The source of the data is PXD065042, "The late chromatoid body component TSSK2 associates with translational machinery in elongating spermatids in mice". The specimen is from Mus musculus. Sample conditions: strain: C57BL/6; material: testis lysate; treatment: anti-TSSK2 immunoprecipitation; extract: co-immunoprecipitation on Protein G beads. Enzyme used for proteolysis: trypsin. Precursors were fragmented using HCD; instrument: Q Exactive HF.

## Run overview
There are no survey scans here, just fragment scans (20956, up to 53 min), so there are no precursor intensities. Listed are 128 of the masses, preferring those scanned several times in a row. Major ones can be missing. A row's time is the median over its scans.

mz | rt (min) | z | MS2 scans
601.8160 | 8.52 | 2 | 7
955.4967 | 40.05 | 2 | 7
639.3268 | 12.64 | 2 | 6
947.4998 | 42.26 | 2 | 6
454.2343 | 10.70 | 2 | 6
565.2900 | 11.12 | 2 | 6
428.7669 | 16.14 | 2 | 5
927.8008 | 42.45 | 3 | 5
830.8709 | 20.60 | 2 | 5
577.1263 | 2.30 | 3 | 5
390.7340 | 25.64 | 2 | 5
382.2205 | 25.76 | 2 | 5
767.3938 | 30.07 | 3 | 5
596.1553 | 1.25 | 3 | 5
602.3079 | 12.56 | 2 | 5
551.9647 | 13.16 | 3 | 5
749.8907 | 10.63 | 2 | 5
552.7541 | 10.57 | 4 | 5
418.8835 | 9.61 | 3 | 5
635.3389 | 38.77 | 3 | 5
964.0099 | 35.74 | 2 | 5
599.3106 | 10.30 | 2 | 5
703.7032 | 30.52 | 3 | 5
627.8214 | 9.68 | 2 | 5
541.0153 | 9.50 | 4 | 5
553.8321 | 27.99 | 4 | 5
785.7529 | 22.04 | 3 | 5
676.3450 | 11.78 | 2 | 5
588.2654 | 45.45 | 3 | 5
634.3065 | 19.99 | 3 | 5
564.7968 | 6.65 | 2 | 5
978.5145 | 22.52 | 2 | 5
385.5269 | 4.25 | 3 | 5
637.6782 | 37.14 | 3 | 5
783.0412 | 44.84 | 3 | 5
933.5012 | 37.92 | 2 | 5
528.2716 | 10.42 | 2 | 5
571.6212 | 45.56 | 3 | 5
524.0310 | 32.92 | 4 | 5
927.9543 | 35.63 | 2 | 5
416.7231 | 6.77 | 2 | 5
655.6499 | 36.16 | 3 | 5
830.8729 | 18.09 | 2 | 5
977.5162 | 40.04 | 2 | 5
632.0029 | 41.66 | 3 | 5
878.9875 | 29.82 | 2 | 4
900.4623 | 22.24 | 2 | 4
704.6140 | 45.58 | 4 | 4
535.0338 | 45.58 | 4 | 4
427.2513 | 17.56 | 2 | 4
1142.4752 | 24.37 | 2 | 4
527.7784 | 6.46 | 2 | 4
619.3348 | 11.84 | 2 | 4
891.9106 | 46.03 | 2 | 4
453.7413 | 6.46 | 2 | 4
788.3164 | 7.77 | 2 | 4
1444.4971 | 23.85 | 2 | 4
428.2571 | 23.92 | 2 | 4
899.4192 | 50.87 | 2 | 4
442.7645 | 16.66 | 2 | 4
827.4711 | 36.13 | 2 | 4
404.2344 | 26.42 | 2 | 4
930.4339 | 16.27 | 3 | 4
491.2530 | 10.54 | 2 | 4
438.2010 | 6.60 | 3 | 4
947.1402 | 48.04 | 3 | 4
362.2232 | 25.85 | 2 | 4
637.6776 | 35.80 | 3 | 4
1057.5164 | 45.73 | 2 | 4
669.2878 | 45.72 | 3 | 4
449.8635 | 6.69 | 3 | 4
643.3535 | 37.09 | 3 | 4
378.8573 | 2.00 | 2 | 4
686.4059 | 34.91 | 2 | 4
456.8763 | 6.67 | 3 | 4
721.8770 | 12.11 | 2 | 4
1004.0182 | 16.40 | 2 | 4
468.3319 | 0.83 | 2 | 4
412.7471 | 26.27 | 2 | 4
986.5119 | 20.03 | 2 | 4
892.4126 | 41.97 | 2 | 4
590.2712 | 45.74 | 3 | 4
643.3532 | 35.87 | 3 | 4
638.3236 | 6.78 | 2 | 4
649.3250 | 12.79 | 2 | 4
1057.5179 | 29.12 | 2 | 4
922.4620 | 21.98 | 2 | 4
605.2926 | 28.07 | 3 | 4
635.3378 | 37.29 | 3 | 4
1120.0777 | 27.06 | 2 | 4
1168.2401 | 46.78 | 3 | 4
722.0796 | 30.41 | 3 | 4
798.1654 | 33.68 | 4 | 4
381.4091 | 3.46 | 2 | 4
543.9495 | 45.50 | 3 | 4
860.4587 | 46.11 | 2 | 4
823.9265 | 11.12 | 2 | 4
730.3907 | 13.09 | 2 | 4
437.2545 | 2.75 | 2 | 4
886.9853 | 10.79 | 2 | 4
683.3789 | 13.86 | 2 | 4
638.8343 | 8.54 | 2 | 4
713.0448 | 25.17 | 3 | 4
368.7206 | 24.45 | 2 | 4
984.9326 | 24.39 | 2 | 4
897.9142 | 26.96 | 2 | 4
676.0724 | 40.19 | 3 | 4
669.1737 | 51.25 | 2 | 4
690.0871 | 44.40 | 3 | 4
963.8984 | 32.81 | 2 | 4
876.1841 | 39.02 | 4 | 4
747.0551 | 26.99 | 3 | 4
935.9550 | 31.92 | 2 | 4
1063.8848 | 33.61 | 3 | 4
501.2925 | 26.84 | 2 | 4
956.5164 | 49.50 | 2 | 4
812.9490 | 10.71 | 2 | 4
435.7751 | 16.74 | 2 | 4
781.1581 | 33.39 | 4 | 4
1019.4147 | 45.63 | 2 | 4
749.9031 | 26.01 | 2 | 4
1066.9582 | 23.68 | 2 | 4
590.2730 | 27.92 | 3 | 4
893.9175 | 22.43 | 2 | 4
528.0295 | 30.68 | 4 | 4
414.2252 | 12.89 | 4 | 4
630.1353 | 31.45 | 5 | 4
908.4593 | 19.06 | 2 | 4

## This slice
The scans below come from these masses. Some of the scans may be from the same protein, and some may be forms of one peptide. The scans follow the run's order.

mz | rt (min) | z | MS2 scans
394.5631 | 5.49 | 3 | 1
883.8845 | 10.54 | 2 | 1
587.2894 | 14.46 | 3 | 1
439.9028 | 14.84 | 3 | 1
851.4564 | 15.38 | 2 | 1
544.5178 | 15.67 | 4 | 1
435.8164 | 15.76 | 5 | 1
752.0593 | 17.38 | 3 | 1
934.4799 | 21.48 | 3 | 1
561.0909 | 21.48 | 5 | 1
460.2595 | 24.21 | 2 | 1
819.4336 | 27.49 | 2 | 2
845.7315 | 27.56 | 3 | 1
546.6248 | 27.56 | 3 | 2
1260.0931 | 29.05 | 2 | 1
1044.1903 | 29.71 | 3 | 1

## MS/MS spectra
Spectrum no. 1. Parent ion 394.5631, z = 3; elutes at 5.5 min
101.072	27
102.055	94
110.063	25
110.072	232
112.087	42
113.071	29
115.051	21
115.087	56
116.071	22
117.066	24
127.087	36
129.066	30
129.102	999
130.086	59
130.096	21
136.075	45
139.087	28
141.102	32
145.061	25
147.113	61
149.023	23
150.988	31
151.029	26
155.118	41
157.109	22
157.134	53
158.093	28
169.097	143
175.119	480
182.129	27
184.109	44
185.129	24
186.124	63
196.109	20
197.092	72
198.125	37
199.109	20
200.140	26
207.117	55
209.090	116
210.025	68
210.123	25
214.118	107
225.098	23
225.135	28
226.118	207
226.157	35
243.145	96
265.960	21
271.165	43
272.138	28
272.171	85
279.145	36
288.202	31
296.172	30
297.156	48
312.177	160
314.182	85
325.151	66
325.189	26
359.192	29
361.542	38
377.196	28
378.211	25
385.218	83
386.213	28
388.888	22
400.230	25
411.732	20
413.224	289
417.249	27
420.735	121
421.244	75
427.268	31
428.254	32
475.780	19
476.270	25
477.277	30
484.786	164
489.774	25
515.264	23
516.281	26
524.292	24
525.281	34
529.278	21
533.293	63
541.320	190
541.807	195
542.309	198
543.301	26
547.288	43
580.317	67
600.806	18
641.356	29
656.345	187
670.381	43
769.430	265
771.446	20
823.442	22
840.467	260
Assigned peaks:
y1 +R: 175.119
y2 +H: 312.177
y3 +T: 413.224
y3^2+: 207.117
y4 +K: 541.320
y4^2+: 271.165
y5 +D: 656.345
y6 +L: 769.430
y6^2+: 385.218
y7 +A: 840.467
y7^2+: 420.735
y8^2+ +K: 484.786
y9^2+ +N: 541.807
y9^3+: 361.542
b2 +VN: 214.118
b6: 641.356
y1-18: 157.109
y1-17: 158.093
y4-17: 524.292
y7-17: 823.442
y7-18^2+: 411.732
y8-18^2+: 475.780
y8-17^2+: 476.270
y9-17^2+: 533.293
b2-18: 196.109
b2-17: 197.092
b3-17: 325.189
b4-18^2+: 198.125
a2: 186.124
prec-17^3+: 388.888
internal AL-28: 157.134
internal AL: 185.129
internal KA: 200.140
internal NK: 243.145
internal NKA: 314.182
internal NKAL: 427.268
imm(H): 110.072
imm(R-17): 112.087
y9^2+ M+1: 542.309
Putative IDs:
* VNKALDKTHR (prob. 0.99)

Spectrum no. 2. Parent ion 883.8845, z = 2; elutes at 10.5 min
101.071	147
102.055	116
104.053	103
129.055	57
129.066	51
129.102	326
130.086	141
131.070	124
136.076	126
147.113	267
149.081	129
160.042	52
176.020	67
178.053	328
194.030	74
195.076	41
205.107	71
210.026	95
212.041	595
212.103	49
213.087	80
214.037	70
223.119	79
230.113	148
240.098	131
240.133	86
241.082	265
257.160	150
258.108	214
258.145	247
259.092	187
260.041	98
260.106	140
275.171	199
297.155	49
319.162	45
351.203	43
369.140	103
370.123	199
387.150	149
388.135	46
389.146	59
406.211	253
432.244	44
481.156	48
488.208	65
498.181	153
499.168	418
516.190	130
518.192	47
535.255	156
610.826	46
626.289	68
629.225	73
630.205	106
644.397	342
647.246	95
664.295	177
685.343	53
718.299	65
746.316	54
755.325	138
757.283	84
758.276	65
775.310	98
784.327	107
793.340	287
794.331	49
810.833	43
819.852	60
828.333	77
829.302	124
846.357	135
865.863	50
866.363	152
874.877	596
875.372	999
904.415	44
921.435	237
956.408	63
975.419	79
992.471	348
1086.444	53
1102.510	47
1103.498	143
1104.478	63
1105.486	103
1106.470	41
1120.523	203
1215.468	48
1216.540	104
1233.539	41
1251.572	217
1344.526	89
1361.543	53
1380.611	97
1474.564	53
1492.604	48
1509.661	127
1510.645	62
Assigned peaks:
y1 +K: 147.113
y2 +Q: 275.171
y3 +M: 406.211
y4 +E: 535.255
y5 +E: 664.295
y6 +E: 793.340
y7 +K: 921.435
y8 +A: 992.471
y9 +Q: 1120.523
y10 +M: 1251.572
y10^2+: 626.289
y11 +E: 1380.611
y12 +E: 1509.661
y12^2+: 755.325
y13^2+ +E: 819.852
b2 +QE: 258.108
b3 +E: 387.150
b4 +E: 516.190
b11: 1361.543
b12 +M: 1492.604
b13^2+ +Q: 810.833
y1-18: 129.102
y1-17: 130.086
y2-18: 257.160
y2-17: 258.145
y7-17: 904.415
y9-18: 1102.510
y9-17: 1103.498
b2-18: 240.098
b2-17: 241.082
b3-18: 369.140
b3-17: 370.123
b4-18: 498.181
b4-17: 499.168
b5-18: 629.225
b5-17: 630.205
b6-18: 757.283
b7-17: 829.302
b8-18: 956.408
b9-17: 1086.444
b11-17: 1344.526
a1: 101.071
a2: 230.113
prec-18^2+: 874.877
prec-17^2+: 875.372
internal EE: 259.092
internal MQ: 260.106
internal EEE: 388.135
internal EMQ: 389.146
internal EEMQ: 518.192
imm(E): 102.055
imm(M): 104.053
Putative IDs:
* QEEEMQAKEEEMQK (prob. 0.99)

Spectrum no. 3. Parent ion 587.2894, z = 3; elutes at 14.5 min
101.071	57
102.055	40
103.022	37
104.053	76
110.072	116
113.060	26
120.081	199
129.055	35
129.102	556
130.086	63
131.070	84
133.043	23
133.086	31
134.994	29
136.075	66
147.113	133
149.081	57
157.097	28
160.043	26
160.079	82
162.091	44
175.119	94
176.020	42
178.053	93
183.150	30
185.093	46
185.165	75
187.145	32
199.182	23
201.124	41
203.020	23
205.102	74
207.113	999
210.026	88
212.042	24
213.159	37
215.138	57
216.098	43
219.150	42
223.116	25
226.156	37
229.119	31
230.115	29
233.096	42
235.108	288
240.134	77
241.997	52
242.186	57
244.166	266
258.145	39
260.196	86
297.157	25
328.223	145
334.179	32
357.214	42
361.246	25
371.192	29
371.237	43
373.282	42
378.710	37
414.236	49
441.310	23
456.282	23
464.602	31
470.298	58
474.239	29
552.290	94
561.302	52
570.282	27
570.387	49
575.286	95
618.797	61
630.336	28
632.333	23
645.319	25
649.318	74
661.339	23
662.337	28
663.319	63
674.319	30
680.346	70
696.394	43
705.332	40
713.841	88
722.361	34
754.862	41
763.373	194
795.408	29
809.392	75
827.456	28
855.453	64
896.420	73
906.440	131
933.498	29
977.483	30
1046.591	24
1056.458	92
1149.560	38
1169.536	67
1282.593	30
Assigned peaks:
y1 +K: 147.113
y2 +P: 244.166
y5 +GNH: 552.290
y6 +Q: 680.346
y7 +E: 809.392
y8 +S: 896.420
y9 +C(+57.02): 1056.458
y10 +L: 1169.536
y11^2+ +K: 649.318
y12^2+ +E: 713.841
y13^2+ +V: 763.373
b2 +SF: 235.108
b3 +V: 334.179
y1-18: 129.102
y1-17: 130.086
y2-18: 226.156
y6-17: 663.319
y12-17^2+: 705.332
y13-17^2+: 754.862
a2: 207.113
internal VE-28: 201.124
internal VE: 229.119
internal EK-18: 240.134
internal KL: 242.186
internal EK: 258.145
internal VEK: 357.214
internal VEKL: 470.298
imm(Q): 101.071
imm(E): 102.055
imm(H): 110.072
imm(F): 120.081
imm(C(cam)): 133.043
Putative IDs:
* SFVEKLC(+57.02)SEQGNHPK (prob. 0.99)

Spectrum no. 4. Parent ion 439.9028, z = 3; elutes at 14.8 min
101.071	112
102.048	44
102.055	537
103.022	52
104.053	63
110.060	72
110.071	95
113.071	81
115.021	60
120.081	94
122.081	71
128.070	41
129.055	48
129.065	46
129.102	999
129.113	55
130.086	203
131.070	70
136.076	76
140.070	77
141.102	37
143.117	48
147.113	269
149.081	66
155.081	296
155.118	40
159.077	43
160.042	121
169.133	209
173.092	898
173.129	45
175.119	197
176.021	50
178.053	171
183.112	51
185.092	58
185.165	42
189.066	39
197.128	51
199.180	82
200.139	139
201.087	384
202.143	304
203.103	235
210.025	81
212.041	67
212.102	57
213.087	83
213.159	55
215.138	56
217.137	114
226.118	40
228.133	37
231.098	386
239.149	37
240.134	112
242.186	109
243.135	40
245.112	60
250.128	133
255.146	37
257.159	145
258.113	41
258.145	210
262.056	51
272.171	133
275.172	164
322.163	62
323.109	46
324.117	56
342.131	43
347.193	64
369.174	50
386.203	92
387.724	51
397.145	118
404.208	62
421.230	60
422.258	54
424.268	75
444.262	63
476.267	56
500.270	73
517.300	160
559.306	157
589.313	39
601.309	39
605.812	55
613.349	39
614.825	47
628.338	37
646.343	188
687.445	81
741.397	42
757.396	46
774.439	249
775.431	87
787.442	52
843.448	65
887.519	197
Assigned peaks:
y1 +K: 147.113
y2 +Q: 275.172
y3 +E: 404.208
y4 +L: 517.300
y5 +E: 646.343
y6 +K: 774.439
y6^2+: 387.724
y7 +L: 887.519
y7^2+: 444.262
y9^2+ +TE: 559.306
b2 +AE: 201.087
y1-18: 129.102
y1-17: 130.086
y2-18: 257.159
y2-17: 258.145
y3-18: 386.203
y4-17: 500.270
y5-18: 628.338
y6-17: 757.396
y10-18^2+: 614.825
a2: 173.092
imm(Q): 101.071
imm(E): 102.055
Putative IDs:
* AETELKELEQK (prob. 0.99)

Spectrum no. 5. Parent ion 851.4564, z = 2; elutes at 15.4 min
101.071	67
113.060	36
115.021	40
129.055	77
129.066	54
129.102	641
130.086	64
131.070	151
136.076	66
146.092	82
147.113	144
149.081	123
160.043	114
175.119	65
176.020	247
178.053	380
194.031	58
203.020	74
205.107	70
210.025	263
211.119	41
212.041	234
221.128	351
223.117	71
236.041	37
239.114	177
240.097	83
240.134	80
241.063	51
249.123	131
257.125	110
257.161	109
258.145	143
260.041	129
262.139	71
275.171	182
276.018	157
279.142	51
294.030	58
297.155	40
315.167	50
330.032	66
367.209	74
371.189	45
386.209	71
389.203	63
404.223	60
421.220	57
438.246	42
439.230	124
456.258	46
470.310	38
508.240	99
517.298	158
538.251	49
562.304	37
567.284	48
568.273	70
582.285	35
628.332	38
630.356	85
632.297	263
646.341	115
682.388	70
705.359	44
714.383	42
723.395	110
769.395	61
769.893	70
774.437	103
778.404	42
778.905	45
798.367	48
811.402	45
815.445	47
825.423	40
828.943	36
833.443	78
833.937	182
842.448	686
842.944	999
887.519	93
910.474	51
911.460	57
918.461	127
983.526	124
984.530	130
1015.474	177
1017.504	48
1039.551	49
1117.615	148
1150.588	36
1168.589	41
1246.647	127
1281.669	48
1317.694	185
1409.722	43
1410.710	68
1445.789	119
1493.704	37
Compared with scan 4, this peptide measures about 384.21 Da heavier. Shared peaks include that scan's y1, y2, y4, y5, y6 and y7.
Assigned peaks:
y1 +K: 147.113
y2 +Q: 275.171
y4 +LE: 517.298
y5 +E: 646.341
y6 +K: 774.437
y7 +L: 887.519
y9 +TE: 1117.615
y10 +E: 1246.647
y11 +A: 1317.694
y12 +K: 1445.789
y12^2+: 723.395
b2 +QQ: 257.125
b4 +KA: 456.258
b13^2+: 778.404
y1-18: 129.102
y1-17: 130.086
y2-18: 257.161
y2-17: 258.145
y3-18: 386.209
y5-18: 628.332
y13-17^2+: 778.905
b2-18: 239.114
b2-17: 240.097
b3-18: 367.209
b4-18: 438.246
b4-17: 439.230
b5-18: 567.284
b5-17: 568.273
b7-17: 798.367
b8-18: 910.474
b9-17: 1039.551
b10-17: 1168.589
b11-17: 1281.669
b12-18: 1409.722
b12-17: 1410.710
b13-18^2+: 769.395
b13-17^2+: 769.893
a1: 101.071
prec-18^2+: 842.448
prec-17^2+: 842.944
Putative IDs:
* QQKAETELKELEQK (prob. 0.99)

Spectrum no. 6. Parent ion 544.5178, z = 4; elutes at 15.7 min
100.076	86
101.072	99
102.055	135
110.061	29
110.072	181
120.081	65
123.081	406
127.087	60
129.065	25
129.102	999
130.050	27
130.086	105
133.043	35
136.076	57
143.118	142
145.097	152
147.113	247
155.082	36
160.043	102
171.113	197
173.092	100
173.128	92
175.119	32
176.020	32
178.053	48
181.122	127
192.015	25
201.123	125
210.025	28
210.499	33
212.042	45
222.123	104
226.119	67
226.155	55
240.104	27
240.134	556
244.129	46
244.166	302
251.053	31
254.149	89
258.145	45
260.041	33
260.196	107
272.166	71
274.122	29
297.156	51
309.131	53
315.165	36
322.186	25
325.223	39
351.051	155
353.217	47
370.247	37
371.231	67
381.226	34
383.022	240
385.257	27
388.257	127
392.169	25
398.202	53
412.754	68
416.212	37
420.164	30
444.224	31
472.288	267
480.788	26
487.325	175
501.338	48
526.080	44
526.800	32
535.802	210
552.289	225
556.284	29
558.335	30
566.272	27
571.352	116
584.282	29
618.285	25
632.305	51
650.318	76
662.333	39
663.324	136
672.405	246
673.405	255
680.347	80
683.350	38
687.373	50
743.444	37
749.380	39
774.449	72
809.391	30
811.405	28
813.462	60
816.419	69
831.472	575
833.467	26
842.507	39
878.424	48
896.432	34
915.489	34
Compared with scan 3, this peptide measures about 415.20 Da heavier. The peaks in common include that scan's y1, y2, y5, y6, y7 and y8. Moved by the same mass: scan 3's b2 to 650.318 (b6 here), b3 to 749.380 (b7 here).
Assigned peaks:
y1 +K: 147.113
y2 +P: 244.166
y3 +H: 381.226
y5 +GN: 552.289
y6 +Q: 680.347
y7 +E: 809.391
y8 +S: 896.432
b2 +AT: 173.092
b4 +DK: 416.212
b6 +SF: 650.318
b7 +V: 749.380
b8 +E: 878.424
y1-18: 129.102
y1-17: 130.086
y2-18: 226.155
y6-17: 663.324
b2-18: 155.082
b4-18: 398.202
b6-18: 632.305
a2: 145.097
internal GNH: 309.131
internal EKL-18: 353.217
internal EKL: 371.231
imm(Q): 101.072
imm(E): 102.055
imm(H): 110.072
imm(F): 120.081
imm(C(cam)): 133.043
Putative IDs:
* ATDKSFVEKLC(+57.02)SEQGNHPK (prob. 0.99)
Likely co-fragmented peptide: EKGTWVQLK, 2+, precursor 544.81. Ions: b2 258.145, y2 260.196, b3 315.165, y3 388.257, y4 487.325, y5 673.405, y6 774.449, y7 831.472

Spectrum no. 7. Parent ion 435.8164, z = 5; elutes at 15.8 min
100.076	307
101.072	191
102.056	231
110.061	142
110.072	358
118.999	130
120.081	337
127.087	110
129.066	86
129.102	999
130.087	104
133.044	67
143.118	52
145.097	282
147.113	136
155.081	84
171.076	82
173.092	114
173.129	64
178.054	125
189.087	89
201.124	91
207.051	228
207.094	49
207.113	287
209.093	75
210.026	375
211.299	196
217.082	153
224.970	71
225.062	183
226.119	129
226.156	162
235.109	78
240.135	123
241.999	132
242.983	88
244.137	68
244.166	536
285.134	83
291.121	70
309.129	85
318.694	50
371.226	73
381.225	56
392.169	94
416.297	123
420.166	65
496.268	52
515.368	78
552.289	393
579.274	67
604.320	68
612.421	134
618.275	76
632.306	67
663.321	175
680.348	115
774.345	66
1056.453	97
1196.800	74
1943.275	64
Same neutral mass as scan 6, at another charge and at about the same time. The peaks in common include scan 6's b2, y1, y2, y3, y5 and y6.
Assigned peaks:
y1 +K: 147.113
y2 +P: 244.166
y3 +H: 381.225
y5 +GN: 552.289
y6 +Q: 680.348
y9 +C(+57.02)SE: 1056.453
b2 +AT: 173.092
y1-18: 129.102
y1-17: 130.087
y2-18: 226.156
y6-17: 663.321
b2-18: 155.081
b6-18: 632.306
a2: 145.097
internal GNH: 309.129
imm(Q): 101.072
imm(E): 102.056
imm(H): 110.072
imm(F): 120.081
imm(C(cam)): 133.044
Putative IDs:
* ATDKSFVEKLC(+57.02)SEQGNHPK (prob. 0.90)

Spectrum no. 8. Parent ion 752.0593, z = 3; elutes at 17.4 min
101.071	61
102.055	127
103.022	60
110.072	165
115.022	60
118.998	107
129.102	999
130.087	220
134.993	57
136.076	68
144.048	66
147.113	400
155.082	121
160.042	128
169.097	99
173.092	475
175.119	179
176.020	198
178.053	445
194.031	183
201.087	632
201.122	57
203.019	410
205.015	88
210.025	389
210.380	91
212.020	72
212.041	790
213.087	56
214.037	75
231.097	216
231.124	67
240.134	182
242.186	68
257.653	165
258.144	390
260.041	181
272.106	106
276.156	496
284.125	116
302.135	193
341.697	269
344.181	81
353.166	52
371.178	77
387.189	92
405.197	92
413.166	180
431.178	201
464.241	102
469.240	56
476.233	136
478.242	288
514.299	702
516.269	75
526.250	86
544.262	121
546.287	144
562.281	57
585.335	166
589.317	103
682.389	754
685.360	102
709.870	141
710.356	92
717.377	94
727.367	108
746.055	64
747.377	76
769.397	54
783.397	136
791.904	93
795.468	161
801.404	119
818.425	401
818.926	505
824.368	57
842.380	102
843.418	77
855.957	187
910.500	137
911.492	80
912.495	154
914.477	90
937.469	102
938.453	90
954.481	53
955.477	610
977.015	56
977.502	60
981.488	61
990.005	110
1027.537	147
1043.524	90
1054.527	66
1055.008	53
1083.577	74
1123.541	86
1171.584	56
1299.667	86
Relative to scan 4, the neutral mass is about 936.47 Da heavier. Recurring here: that scan's b2 and y1. Moved by the same mass, divided by the ion's charge: that scan's y6^2+ to 855.957 (y14^2+ here), y7^2+ to 912.495 (y15^2+ here), y9^2+ to 1027.537 (y17^2+ here).
Assigned peaks:
y1 +K: 147.113
y2 +E: 276.156
y3 +E: 405.197
y4 +A: 476.233
y5 +L: 589.317
y6 +Q: 717.377
y7 +T: 818.425
y8 +H: 955.477
y8^2+: 478.242
y9 +K: 1083.577
y13^2+: 791.904
y14^2+ +K: 855.957
y15^2+ +L: 912.495
y16^2+ +E: 977.015
y17^2+ +T: 1027.537
y17^3+: 685.360
b2 +AE: 201.087
b3 +T: 302.135
b4 +E: 431.178
b5 +L: 544.262
b7 +KE: 801.404
b8 +L: 914.477
b9 +E: 1043.524
b10 +Q: 1171.584
b11 +K: 1299.667
b13^2+ +HT: 769.397
b17^2+: 990.005
b18^2+ +E: 1054.527
y1-18: 129.102
y1-17: 130.087
y2-18: 258.144
y3-18: 387.189
y8-18: 937.469
y8-17: 938.453
y8-18^2+: 469.240
b3-18: 284.125
b4-18: 413.166
b5-18: 526.250
b7-18: 783.397
b12-18^2+: 709.870
b12-17^2+: 710.356
b17-17^2+: 981.488
a2: 173.092
a5: 516.269
prec-18^3+: 746.055
internal ET-18: 213.087
internal ET: 231.097
internal LK: 242.186
internal TEL: 344.181
imm(Q): 101.071
imm(E): 102.055
imm(H): 110.072
Putative IDs:
* AETELKELEQKHTQLAEEK (prob. 0.99)

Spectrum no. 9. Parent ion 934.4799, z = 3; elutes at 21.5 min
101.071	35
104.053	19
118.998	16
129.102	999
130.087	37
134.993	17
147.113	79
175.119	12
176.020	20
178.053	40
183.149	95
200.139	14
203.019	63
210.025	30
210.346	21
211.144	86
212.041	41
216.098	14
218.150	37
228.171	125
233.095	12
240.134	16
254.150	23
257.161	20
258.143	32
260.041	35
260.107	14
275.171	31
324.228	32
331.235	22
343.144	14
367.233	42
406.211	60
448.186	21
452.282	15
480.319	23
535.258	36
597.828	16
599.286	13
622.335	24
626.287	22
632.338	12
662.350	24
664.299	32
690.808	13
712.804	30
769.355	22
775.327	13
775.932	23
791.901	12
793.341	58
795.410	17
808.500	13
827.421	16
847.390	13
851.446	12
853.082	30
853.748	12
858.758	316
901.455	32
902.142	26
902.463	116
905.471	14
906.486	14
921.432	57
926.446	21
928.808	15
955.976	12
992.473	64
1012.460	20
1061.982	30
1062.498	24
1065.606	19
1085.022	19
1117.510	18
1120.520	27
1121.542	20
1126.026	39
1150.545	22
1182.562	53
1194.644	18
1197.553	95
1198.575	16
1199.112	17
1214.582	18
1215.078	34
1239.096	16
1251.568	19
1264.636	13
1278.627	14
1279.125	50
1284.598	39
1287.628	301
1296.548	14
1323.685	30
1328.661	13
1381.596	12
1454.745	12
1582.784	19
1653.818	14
Compared with scan 2, the neutral mass is about 1034.66 Da heavier. The peaks in common include scan 2's y4, y5, y6, y7, y8, y9, y10 and y10^2+.
Assigned peaks:
y1 +K: 147.113
y2 +Q: 275.171
y3 +M: 406.211
y4 +E: 535.258
y5 +E: 664.299
y6 +E: 793.341
y7 +K: 921.432
y8 +A: 992.473
y9 +Q: 1120.520
y10 +M: 1251.568
y10^2+: 626.287
y11^2+ +E: 690.808
y16^2+: 1012.460
y17^2+ +V: 1061.982
y18^2+ +Q: 1126.026
y19^2+ +L: 1182.562
y20^2+ +L: 1239.096
y21^2+ +P: 1287.628
y21^3+: 858.758
y22^3+ +K: 901.455
b2 +VK: 228.171
b13^2+: 775.932
b15^2+ +MQ: 905.471
y1-18: 129.102
y1-17: 130.087
y2-18: 257.161
y2-17: 258.143
y6-18: 775.327
y18-17^2+: 1117.510
y21-18^2+: 1278.627
y21-17^2+: 1279.125
b2-17: 211.144
prec-17^3+: 928.808
internal PLL: 324.228
imm(Q): 101.071
imm(M): 104.053
Putative IDs:
* VKPLLQVTRQEEEMQAKEEEMQK (prob. 0.99)

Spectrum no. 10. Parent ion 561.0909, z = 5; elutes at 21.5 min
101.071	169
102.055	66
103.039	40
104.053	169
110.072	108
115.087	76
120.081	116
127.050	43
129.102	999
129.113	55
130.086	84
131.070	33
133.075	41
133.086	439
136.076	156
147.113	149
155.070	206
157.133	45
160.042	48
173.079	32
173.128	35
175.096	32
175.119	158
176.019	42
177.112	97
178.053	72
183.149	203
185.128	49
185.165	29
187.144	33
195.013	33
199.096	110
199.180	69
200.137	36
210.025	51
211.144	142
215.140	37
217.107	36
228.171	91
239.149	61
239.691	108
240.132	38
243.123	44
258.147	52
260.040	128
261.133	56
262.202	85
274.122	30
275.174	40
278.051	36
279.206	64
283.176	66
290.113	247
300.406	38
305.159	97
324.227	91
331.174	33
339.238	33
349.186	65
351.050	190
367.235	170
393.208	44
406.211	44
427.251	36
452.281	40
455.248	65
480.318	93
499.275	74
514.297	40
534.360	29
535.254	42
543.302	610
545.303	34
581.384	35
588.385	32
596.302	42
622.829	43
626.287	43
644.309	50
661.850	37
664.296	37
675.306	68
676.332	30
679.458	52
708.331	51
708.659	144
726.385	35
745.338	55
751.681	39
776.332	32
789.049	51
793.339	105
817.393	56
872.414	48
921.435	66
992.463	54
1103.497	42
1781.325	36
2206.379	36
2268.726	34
The same neutral mass as scan 9, in a different charge state and at about the same time. Shared peaks include that scan's y2, y3, y4, y5, y6, y7, y8 and y10^2+.
Assigned peaks:
y1 +K: 147.113
y2 +Q: 275.174
y3 +M: 406.211
y4 +E: 535.254
y5 +E: 664.296
y6 +E: 793.339
y7 +K: 921.435
y8 +A: 992.463
y10^2+ +MQ: 626.287
y16^3+: 675.306
y17^3+ +V: 708.331
b2 +VK: 228.171
y1-18: 129.102
y1-17: 130.086
y2-17: 258.147
y9-17: 1103.497
b2-17: 211.144
b5-17: 534.360
imm(Q): 101.071
imm(E): 102.055
imm(M): 104.053
imm(R): 129.113
Putative IDs:
* VKPLLQVTRQEEEMQAKEEEMQK (prob. 0.99)

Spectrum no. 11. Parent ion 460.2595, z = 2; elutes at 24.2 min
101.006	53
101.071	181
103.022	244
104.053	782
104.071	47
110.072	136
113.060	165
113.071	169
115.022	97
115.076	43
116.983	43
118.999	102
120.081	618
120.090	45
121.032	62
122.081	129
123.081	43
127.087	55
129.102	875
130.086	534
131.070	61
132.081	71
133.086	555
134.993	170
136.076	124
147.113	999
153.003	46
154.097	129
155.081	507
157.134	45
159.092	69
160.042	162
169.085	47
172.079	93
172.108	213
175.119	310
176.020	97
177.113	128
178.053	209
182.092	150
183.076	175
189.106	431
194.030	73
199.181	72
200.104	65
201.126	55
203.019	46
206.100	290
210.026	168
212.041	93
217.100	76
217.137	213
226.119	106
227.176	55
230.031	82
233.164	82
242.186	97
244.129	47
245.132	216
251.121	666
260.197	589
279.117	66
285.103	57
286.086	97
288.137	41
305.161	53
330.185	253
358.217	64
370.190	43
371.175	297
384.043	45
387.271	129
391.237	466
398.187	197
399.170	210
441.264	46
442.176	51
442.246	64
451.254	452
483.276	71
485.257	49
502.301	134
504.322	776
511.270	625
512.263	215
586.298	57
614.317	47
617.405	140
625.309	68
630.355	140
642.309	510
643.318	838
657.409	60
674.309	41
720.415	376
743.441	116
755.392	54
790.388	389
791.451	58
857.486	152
Assigned peaks:
y1 +K: 147.113
y2 +I: 260.197
y3 +M: 391.237
y4 +L: 504.322
y5 +I: 617.405
y6 +C: 720.415
y7 +A: 791.451
b2 +QA: 200.104
y1-18: 129.102
y1-17: 130.086
y2-18: 242.186
b2-18: 182.092
b2-17: 183.076
b3-18: 285.103
b3-17: 286.086
b4-18: 398.187
b4-17: 399.170
b5-18: 511.270
b6-18: 642.309
b7-18: 755.392
a1: 101.071
a2: 172.108
prec-18^2+: 451.254
internal ACI: 288.137
internal CIL: 330.185
internal ILM: 358.217
imm(M): 104.053
Putative IDs:
* QACILMIK (prob. 0.99)

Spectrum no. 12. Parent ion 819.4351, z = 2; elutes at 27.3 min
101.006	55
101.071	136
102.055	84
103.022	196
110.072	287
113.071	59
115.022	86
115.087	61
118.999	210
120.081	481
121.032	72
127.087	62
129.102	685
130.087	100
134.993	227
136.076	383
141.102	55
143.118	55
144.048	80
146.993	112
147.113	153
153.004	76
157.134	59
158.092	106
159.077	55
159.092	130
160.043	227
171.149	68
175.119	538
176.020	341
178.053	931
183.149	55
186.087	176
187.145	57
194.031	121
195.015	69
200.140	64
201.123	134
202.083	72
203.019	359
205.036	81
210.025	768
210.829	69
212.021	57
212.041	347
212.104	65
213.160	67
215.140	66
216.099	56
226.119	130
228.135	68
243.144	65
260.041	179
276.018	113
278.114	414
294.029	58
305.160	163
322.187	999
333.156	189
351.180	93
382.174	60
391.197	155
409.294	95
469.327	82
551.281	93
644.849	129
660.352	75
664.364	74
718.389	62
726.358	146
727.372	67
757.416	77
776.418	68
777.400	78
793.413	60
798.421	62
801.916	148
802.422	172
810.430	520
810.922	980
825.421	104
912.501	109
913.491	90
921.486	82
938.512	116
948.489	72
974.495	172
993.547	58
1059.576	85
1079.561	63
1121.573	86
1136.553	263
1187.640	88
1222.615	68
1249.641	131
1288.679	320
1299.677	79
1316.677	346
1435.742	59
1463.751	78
Assigned peaks:
y1 +R: 175.119
y2 +F: 322.187
y5 +FQE: 726.358
y6 +V: 825.421
y7 +I: 938.512
b2 +QG: 186.087
b3 +F: 333.156
b8: 912.501
b9 +F: 1059.576
b10 +Q: 1187.640
b11 +E: 1316.677
b12 +F: 1463.751
y7-17: 921.486
y10-17: 1288.679
y10-17^2+: 644.849
y11-17: 1435.742
a1: 101.071
a2: 158.092
a3: 305.160
prec-18^2+: 810.430
prec-17^2+: 810.922
imm(E): 102.055
imm(F): 120.081
Putative IDs:
* QGFPNRIVFQEFR (prob. 0.99)

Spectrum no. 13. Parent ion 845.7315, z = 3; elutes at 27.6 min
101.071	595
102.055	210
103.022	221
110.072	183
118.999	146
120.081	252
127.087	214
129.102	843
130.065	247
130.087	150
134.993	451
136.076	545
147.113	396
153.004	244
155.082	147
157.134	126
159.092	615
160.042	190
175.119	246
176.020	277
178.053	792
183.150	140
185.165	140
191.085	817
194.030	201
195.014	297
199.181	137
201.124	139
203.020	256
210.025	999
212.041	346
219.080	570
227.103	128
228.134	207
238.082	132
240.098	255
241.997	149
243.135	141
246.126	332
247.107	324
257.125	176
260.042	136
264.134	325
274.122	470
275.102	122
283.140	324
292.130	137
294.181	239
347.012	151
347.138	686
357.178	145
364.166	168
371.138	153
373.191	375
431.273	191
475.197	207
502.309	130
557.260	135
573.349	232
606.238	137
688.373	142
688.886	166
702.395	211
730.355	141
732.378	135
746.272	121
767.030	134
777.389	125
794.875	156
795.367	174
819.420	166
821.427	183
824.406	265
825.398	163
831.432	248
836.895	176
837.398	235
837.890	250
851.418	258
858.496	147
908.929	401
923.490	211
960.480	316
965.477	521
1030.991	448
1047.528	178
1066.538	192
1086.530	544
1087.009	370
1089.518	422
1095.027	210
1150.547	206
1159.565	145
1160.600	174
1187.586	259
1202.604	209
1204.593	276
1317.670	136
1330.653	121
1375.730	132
Assigned peaks:
y1 +K: 147.113
y3 +RQ: 431.273
y4 +A: 502.309
y5 +A: 573.349
y6 +E: 702.395
y7 +E: 831.432
y8 +E: 960.480
y9 +E: 1089.518
y10 +L: 1202.604
y11 +Q: 1330.653
y12^2+ +E: 730.355
y13^2+ +E: 794.875
y14^2+ +L: 851.418
y15^2+ +D: 908.929
y16^2+ +L: 965.477
y17^2+ +M: 1030.991
y18^2+ +Q: 1095.027
b2 +M(+15.99)A: 219.080
b3 +Q: 347.138
b4 +Q: 475.197
b5 +M: 606.238
y1-18: 129.102
y1-17: 130.087
y19-17^2+: 1150.547
b2-64: 155.082
b3-64: 283.140
a2: 191.085
internal QML: 373.191
imm(Q): 101.071
imm(E): 102.055
Putative IDs:
* M(+15.99)AQQMLDLEEQLEEEEAARQK (prob. 0.99)

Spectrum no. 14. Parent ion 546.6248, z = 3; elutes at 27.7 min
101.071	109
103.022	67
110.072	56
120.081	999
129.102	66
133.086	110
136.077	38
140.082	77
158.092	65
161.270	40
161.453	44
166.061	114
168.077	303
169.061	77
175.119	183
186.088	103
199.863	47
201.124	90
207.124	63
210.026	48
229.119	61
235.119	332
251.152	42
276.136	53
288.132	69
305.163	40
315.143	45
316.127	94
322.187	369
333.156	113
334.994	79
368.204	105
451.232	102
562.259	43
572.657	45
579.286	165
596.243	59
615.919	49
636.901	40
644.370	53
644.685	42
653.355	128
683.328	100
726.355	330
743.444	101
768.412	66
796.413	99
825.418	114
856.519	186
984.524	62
Same neutral mass as scan 12, in a different charge state and at about the same time. Shared peaks include scan 12's b2, b3, y1, y2, y5 and y6.
Assigned peaks:
y1 +R: 175.119
y2 +F: 322.187
y3 +E: 451.232
y4 +Q: 579.286
y5 +F: 726.355
y6 +V: 825.418
y10^2+: 653.355
b2 +QG: 186.088
b3 +F: 333.156
y4-17: 562.259
b2-18: 168.077
b2-17: 169.061
b3-18: 315.143
b3-17: 316.127
b6-17: 683.328
b7-17: 796.413
a1: 101.071
a2: 158.092
a3: 305.163
internal FQ: 276.136
internal PNR: 368.204
imm(F): 120.081
Putative IDs:
* QGFPNRIVFQEFR (prob. 0.99)

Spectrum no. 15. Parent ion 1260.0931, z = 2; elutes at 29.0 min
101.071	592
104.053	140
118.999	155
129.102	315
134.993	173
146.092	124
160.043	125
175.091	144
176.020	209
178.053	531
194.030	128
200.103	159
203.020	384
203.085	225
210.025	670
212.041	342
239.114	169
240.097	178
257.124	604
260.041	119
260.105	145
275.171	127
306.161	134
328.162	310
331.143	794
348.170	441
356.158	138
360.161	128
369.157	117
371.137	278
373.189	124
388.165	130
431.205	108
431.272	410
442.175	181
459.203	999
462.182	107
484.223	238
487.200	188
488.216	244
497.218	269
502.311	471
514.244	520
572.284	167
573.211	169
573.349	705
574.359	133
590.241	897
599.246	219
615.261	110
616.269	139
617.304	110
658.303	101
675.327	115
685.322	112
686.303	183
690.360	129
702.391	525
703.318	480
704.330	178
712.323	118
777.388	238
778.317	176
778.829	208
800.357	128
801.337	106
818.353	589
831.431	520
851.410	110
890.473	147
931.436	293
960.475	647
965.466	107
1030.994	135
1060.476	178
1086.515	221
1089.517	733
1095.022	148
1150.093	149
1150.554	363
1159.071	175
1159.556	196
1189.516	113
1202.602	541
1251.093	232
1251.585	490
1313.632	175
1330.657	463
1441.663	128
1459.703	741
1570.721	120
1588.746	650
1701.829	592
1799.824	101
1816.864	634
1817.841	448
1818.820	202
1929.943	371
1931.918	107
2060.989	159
Against scan 13, the neutral mass is about 16.00 Da lighter. Recurring here: that scan's y8, y9, y10, y11, y14^2+, y16^2+, y17^2+ and y18^2+. Moved by the same mass: scan 13's b2 to 203.085, b3 to 331.143, b4 to 459.203, b5 to 590.241.
Assigned peaks:
y2 +QK: 275.171
y3 +R: 431.272
y4 +A: 502.311
y5 +A: 573.349
y6 +E: 702.391
y7 +E: 831.431
y8 +E: 960.475
y9 +E: 1089.517
y10 +L: 1202.602
y11 +Q: 1330.657
y12 +E: 1459.703
y13 +E: 1588.746
y14 +L: 1701.829
y14^2+: 851.410
y15 +D: 1816.864
y16 +L: 1929.943
y16^2+: 965.466
y17 +M: 2060.989
y17^2+: 1030.994
y18^2+ +Q: 1095.022
b2 +MA: 203.085
b3 +Q: 331.143
b4 +Q: 459.203
b5 +M: 590.241
b7 +LD: 818.353
b8 +L: 931.436
b9 +E: 1060.476
b10 +E: 1189.516
y1-18: 129.102
y11-17: 1313.632
y13-18: 1570.721
y15-17: 1799.824
y18-17^2+: 1086.515
b4-17: 442.175
b5-17: 573.211
b6-18: 685.322
b6-17: 686.303
a2: 175.091
a4: 431.205
prec-18^2+: 1251.093
prec-17^2+: 1251.585
internal AQ: 200.103
internal QQ: 257.124
internal QM: 260.105
internal AQQ: 328.162
internal MLD: 360.161
internal QML: 373.189
internal QQM: 388.165
internal DLEE: 487.200
internal QMLD: 488.216
imm(Q): 101.071
imm(M): 104.053
Putative IDs:
* MAQQMLDLEEQLEEEEAARQK (prob. 0.99)

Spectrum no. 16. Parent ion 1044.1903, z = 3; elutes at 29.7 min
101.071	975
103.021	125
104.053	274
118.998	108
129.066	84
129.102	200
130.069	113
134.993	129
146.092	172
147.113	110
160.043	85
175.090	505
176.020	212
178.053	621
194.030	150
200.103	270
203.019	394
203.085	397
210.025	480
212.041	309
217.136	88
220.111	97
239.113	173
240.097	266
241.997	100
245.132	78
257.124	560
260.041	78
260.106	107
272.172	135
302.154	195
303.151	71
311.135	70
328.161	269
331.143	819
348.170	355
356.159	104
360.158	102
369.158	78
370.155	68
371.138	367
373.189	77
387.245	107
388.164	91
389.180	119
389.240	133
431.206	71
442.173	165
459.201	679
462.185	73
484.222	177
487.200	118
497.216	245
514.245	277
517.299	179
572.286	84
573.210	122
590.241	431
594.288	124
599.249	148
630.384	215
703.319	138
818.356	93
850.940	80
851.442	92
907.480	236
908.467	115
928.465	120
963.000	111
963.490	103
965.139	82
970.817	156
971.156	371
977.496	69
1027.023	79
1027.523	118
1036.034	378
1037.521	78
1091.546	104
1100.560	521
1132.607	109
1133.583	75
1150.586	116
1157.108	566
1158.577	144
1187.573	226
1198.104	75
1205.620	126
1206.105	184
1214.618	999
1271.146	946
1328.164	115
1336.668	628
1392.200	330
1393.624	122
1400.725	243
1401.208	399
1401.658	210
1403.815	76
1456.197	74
Against scan 15, this peptide measures about 611.38 Da heavier. Recurring here: that scan's b2, b3, b4, b5 and b7. Shifted by that mass, divided by the ion's charge: that scan's y14^2+ to 1157.108 (y19^2+ here), y16^2+ to 1271.146 (y21^2+ here), y17^2+ to 1336.668 (y22^2+ here), y18^2+ to 1400.725 (y23^2+ here).
Assigned peaks:
y1 +K: 147.113
y3 +LE: 389.240
y4 +Q: 517.299
y5 +L: 630.384
y14^2+: 850.940
y15^2+ +L: 907.480
y17^2+ +EQ: 1036.034
y18^2+ +E: 1100.560
y19^2+ +L: 1157.108
y20^2+ +D: 1214.618
y21^2+ +L: 1271.146
y22^2+ +M: 1336.668
y23^2+ +Q: 1400.725
b2 +MA: 203.085
b3 +Q: 331.143
b4 +Q: 459.201
b5 +M: 590.241
b6 +L: 703.319
b7 +D: 818.356
y1-18: 129.102
y2-17^2+: 130.069
y16-17^2+: 963.000
y17-18^2+: 1027.023
y17-17^2+: 1027.523
y18-18^2+: 1091.546
y20-18^2+: 1205.620
y20-17^2+: 1206.105
y22-17^2+: 1328.164
y23-17^2+: 1392.200
y24-17^2+: 1456.197
b4-17: 442.173
b5-17: 573.210
a2: 175.090
a3: 303.151
a4: 431.206
internal AQ: 200.103
internal ML-28: 217.136
internal ML: 245.132
internal QQ: 257.124
internal QM: 260.106
internal AQQ: 328.161
internal MLD: 360.158
internal QML: 373.189
internal QQM: 388.164
internal DLEE: 487.200
imm(Q): 101.071
imm(M): 104.053
y14^2+ M+1: 851.442
Putative IDs:
* MAQQMLDLEEQLEEEEAARQKLQLEK (prob. 0.99)

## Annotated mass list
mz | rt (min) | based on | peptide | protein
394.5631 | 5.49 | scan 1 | VNKALDKTHR | Myh11
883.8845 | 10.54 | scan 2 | QEEEMQAKEEEMQK | Myh11
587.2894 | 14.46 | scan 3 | SFVEKLC(+57.02)SEQGNHPK | Myh11
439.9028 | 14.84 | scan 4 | AETELKELEQK | Myh11
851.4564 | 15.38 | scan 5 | QQKAETELKELEQK | Myh11
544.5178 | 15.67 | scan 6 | ATDKSFVEKLC(+57.02)SEQGNHPK | Myh11
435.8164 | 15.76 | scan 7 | ATDKSFVEKLC(+57.02)SEQGNHPK | Myh11
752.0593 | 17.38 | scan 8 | AETELKELEQKHTQLAEEK | Myh11
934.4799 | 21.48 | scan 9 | VKPLLQVTRQEEEMQAKEEEMQK | Myh11
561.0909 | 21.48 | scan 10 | VKPLLQVTRQEEEMQAKEEEMQK | Myh11
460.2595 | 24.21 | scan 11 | QACILMIK | Myh11
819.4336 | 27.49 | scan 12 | QGFPNRIVFQEFR | Myh11 (or a close relative)
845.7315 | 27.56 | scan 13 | M(+15.99)AQQMLDLEEQLEEEEAARQK | Myh11
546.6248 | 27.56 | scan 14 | QGFPNRIVFQEFR | Myh11 (or a close relative)
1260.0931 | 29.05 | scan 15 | MAQQMLDLEEQLEEEEAARQK | Myh11
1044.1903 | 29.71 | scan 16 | MAQQMLDLEEQLEEEEAARQKLQLEK | Myh11

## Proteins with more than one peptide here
- Scans 1, 2, 3, 4, 5, 6, 7, 8, 9, 10, 11, 12, 13, 14, 15 and 16: 12 peptides of Myosin-11 (Myh11, O08638). These scans cover residues 440-449, 544-562, 713-725, 745-752, 841-863, 868-889 and 948-973 of its 1972 residues. 1 of the peptides could also come from a close relative.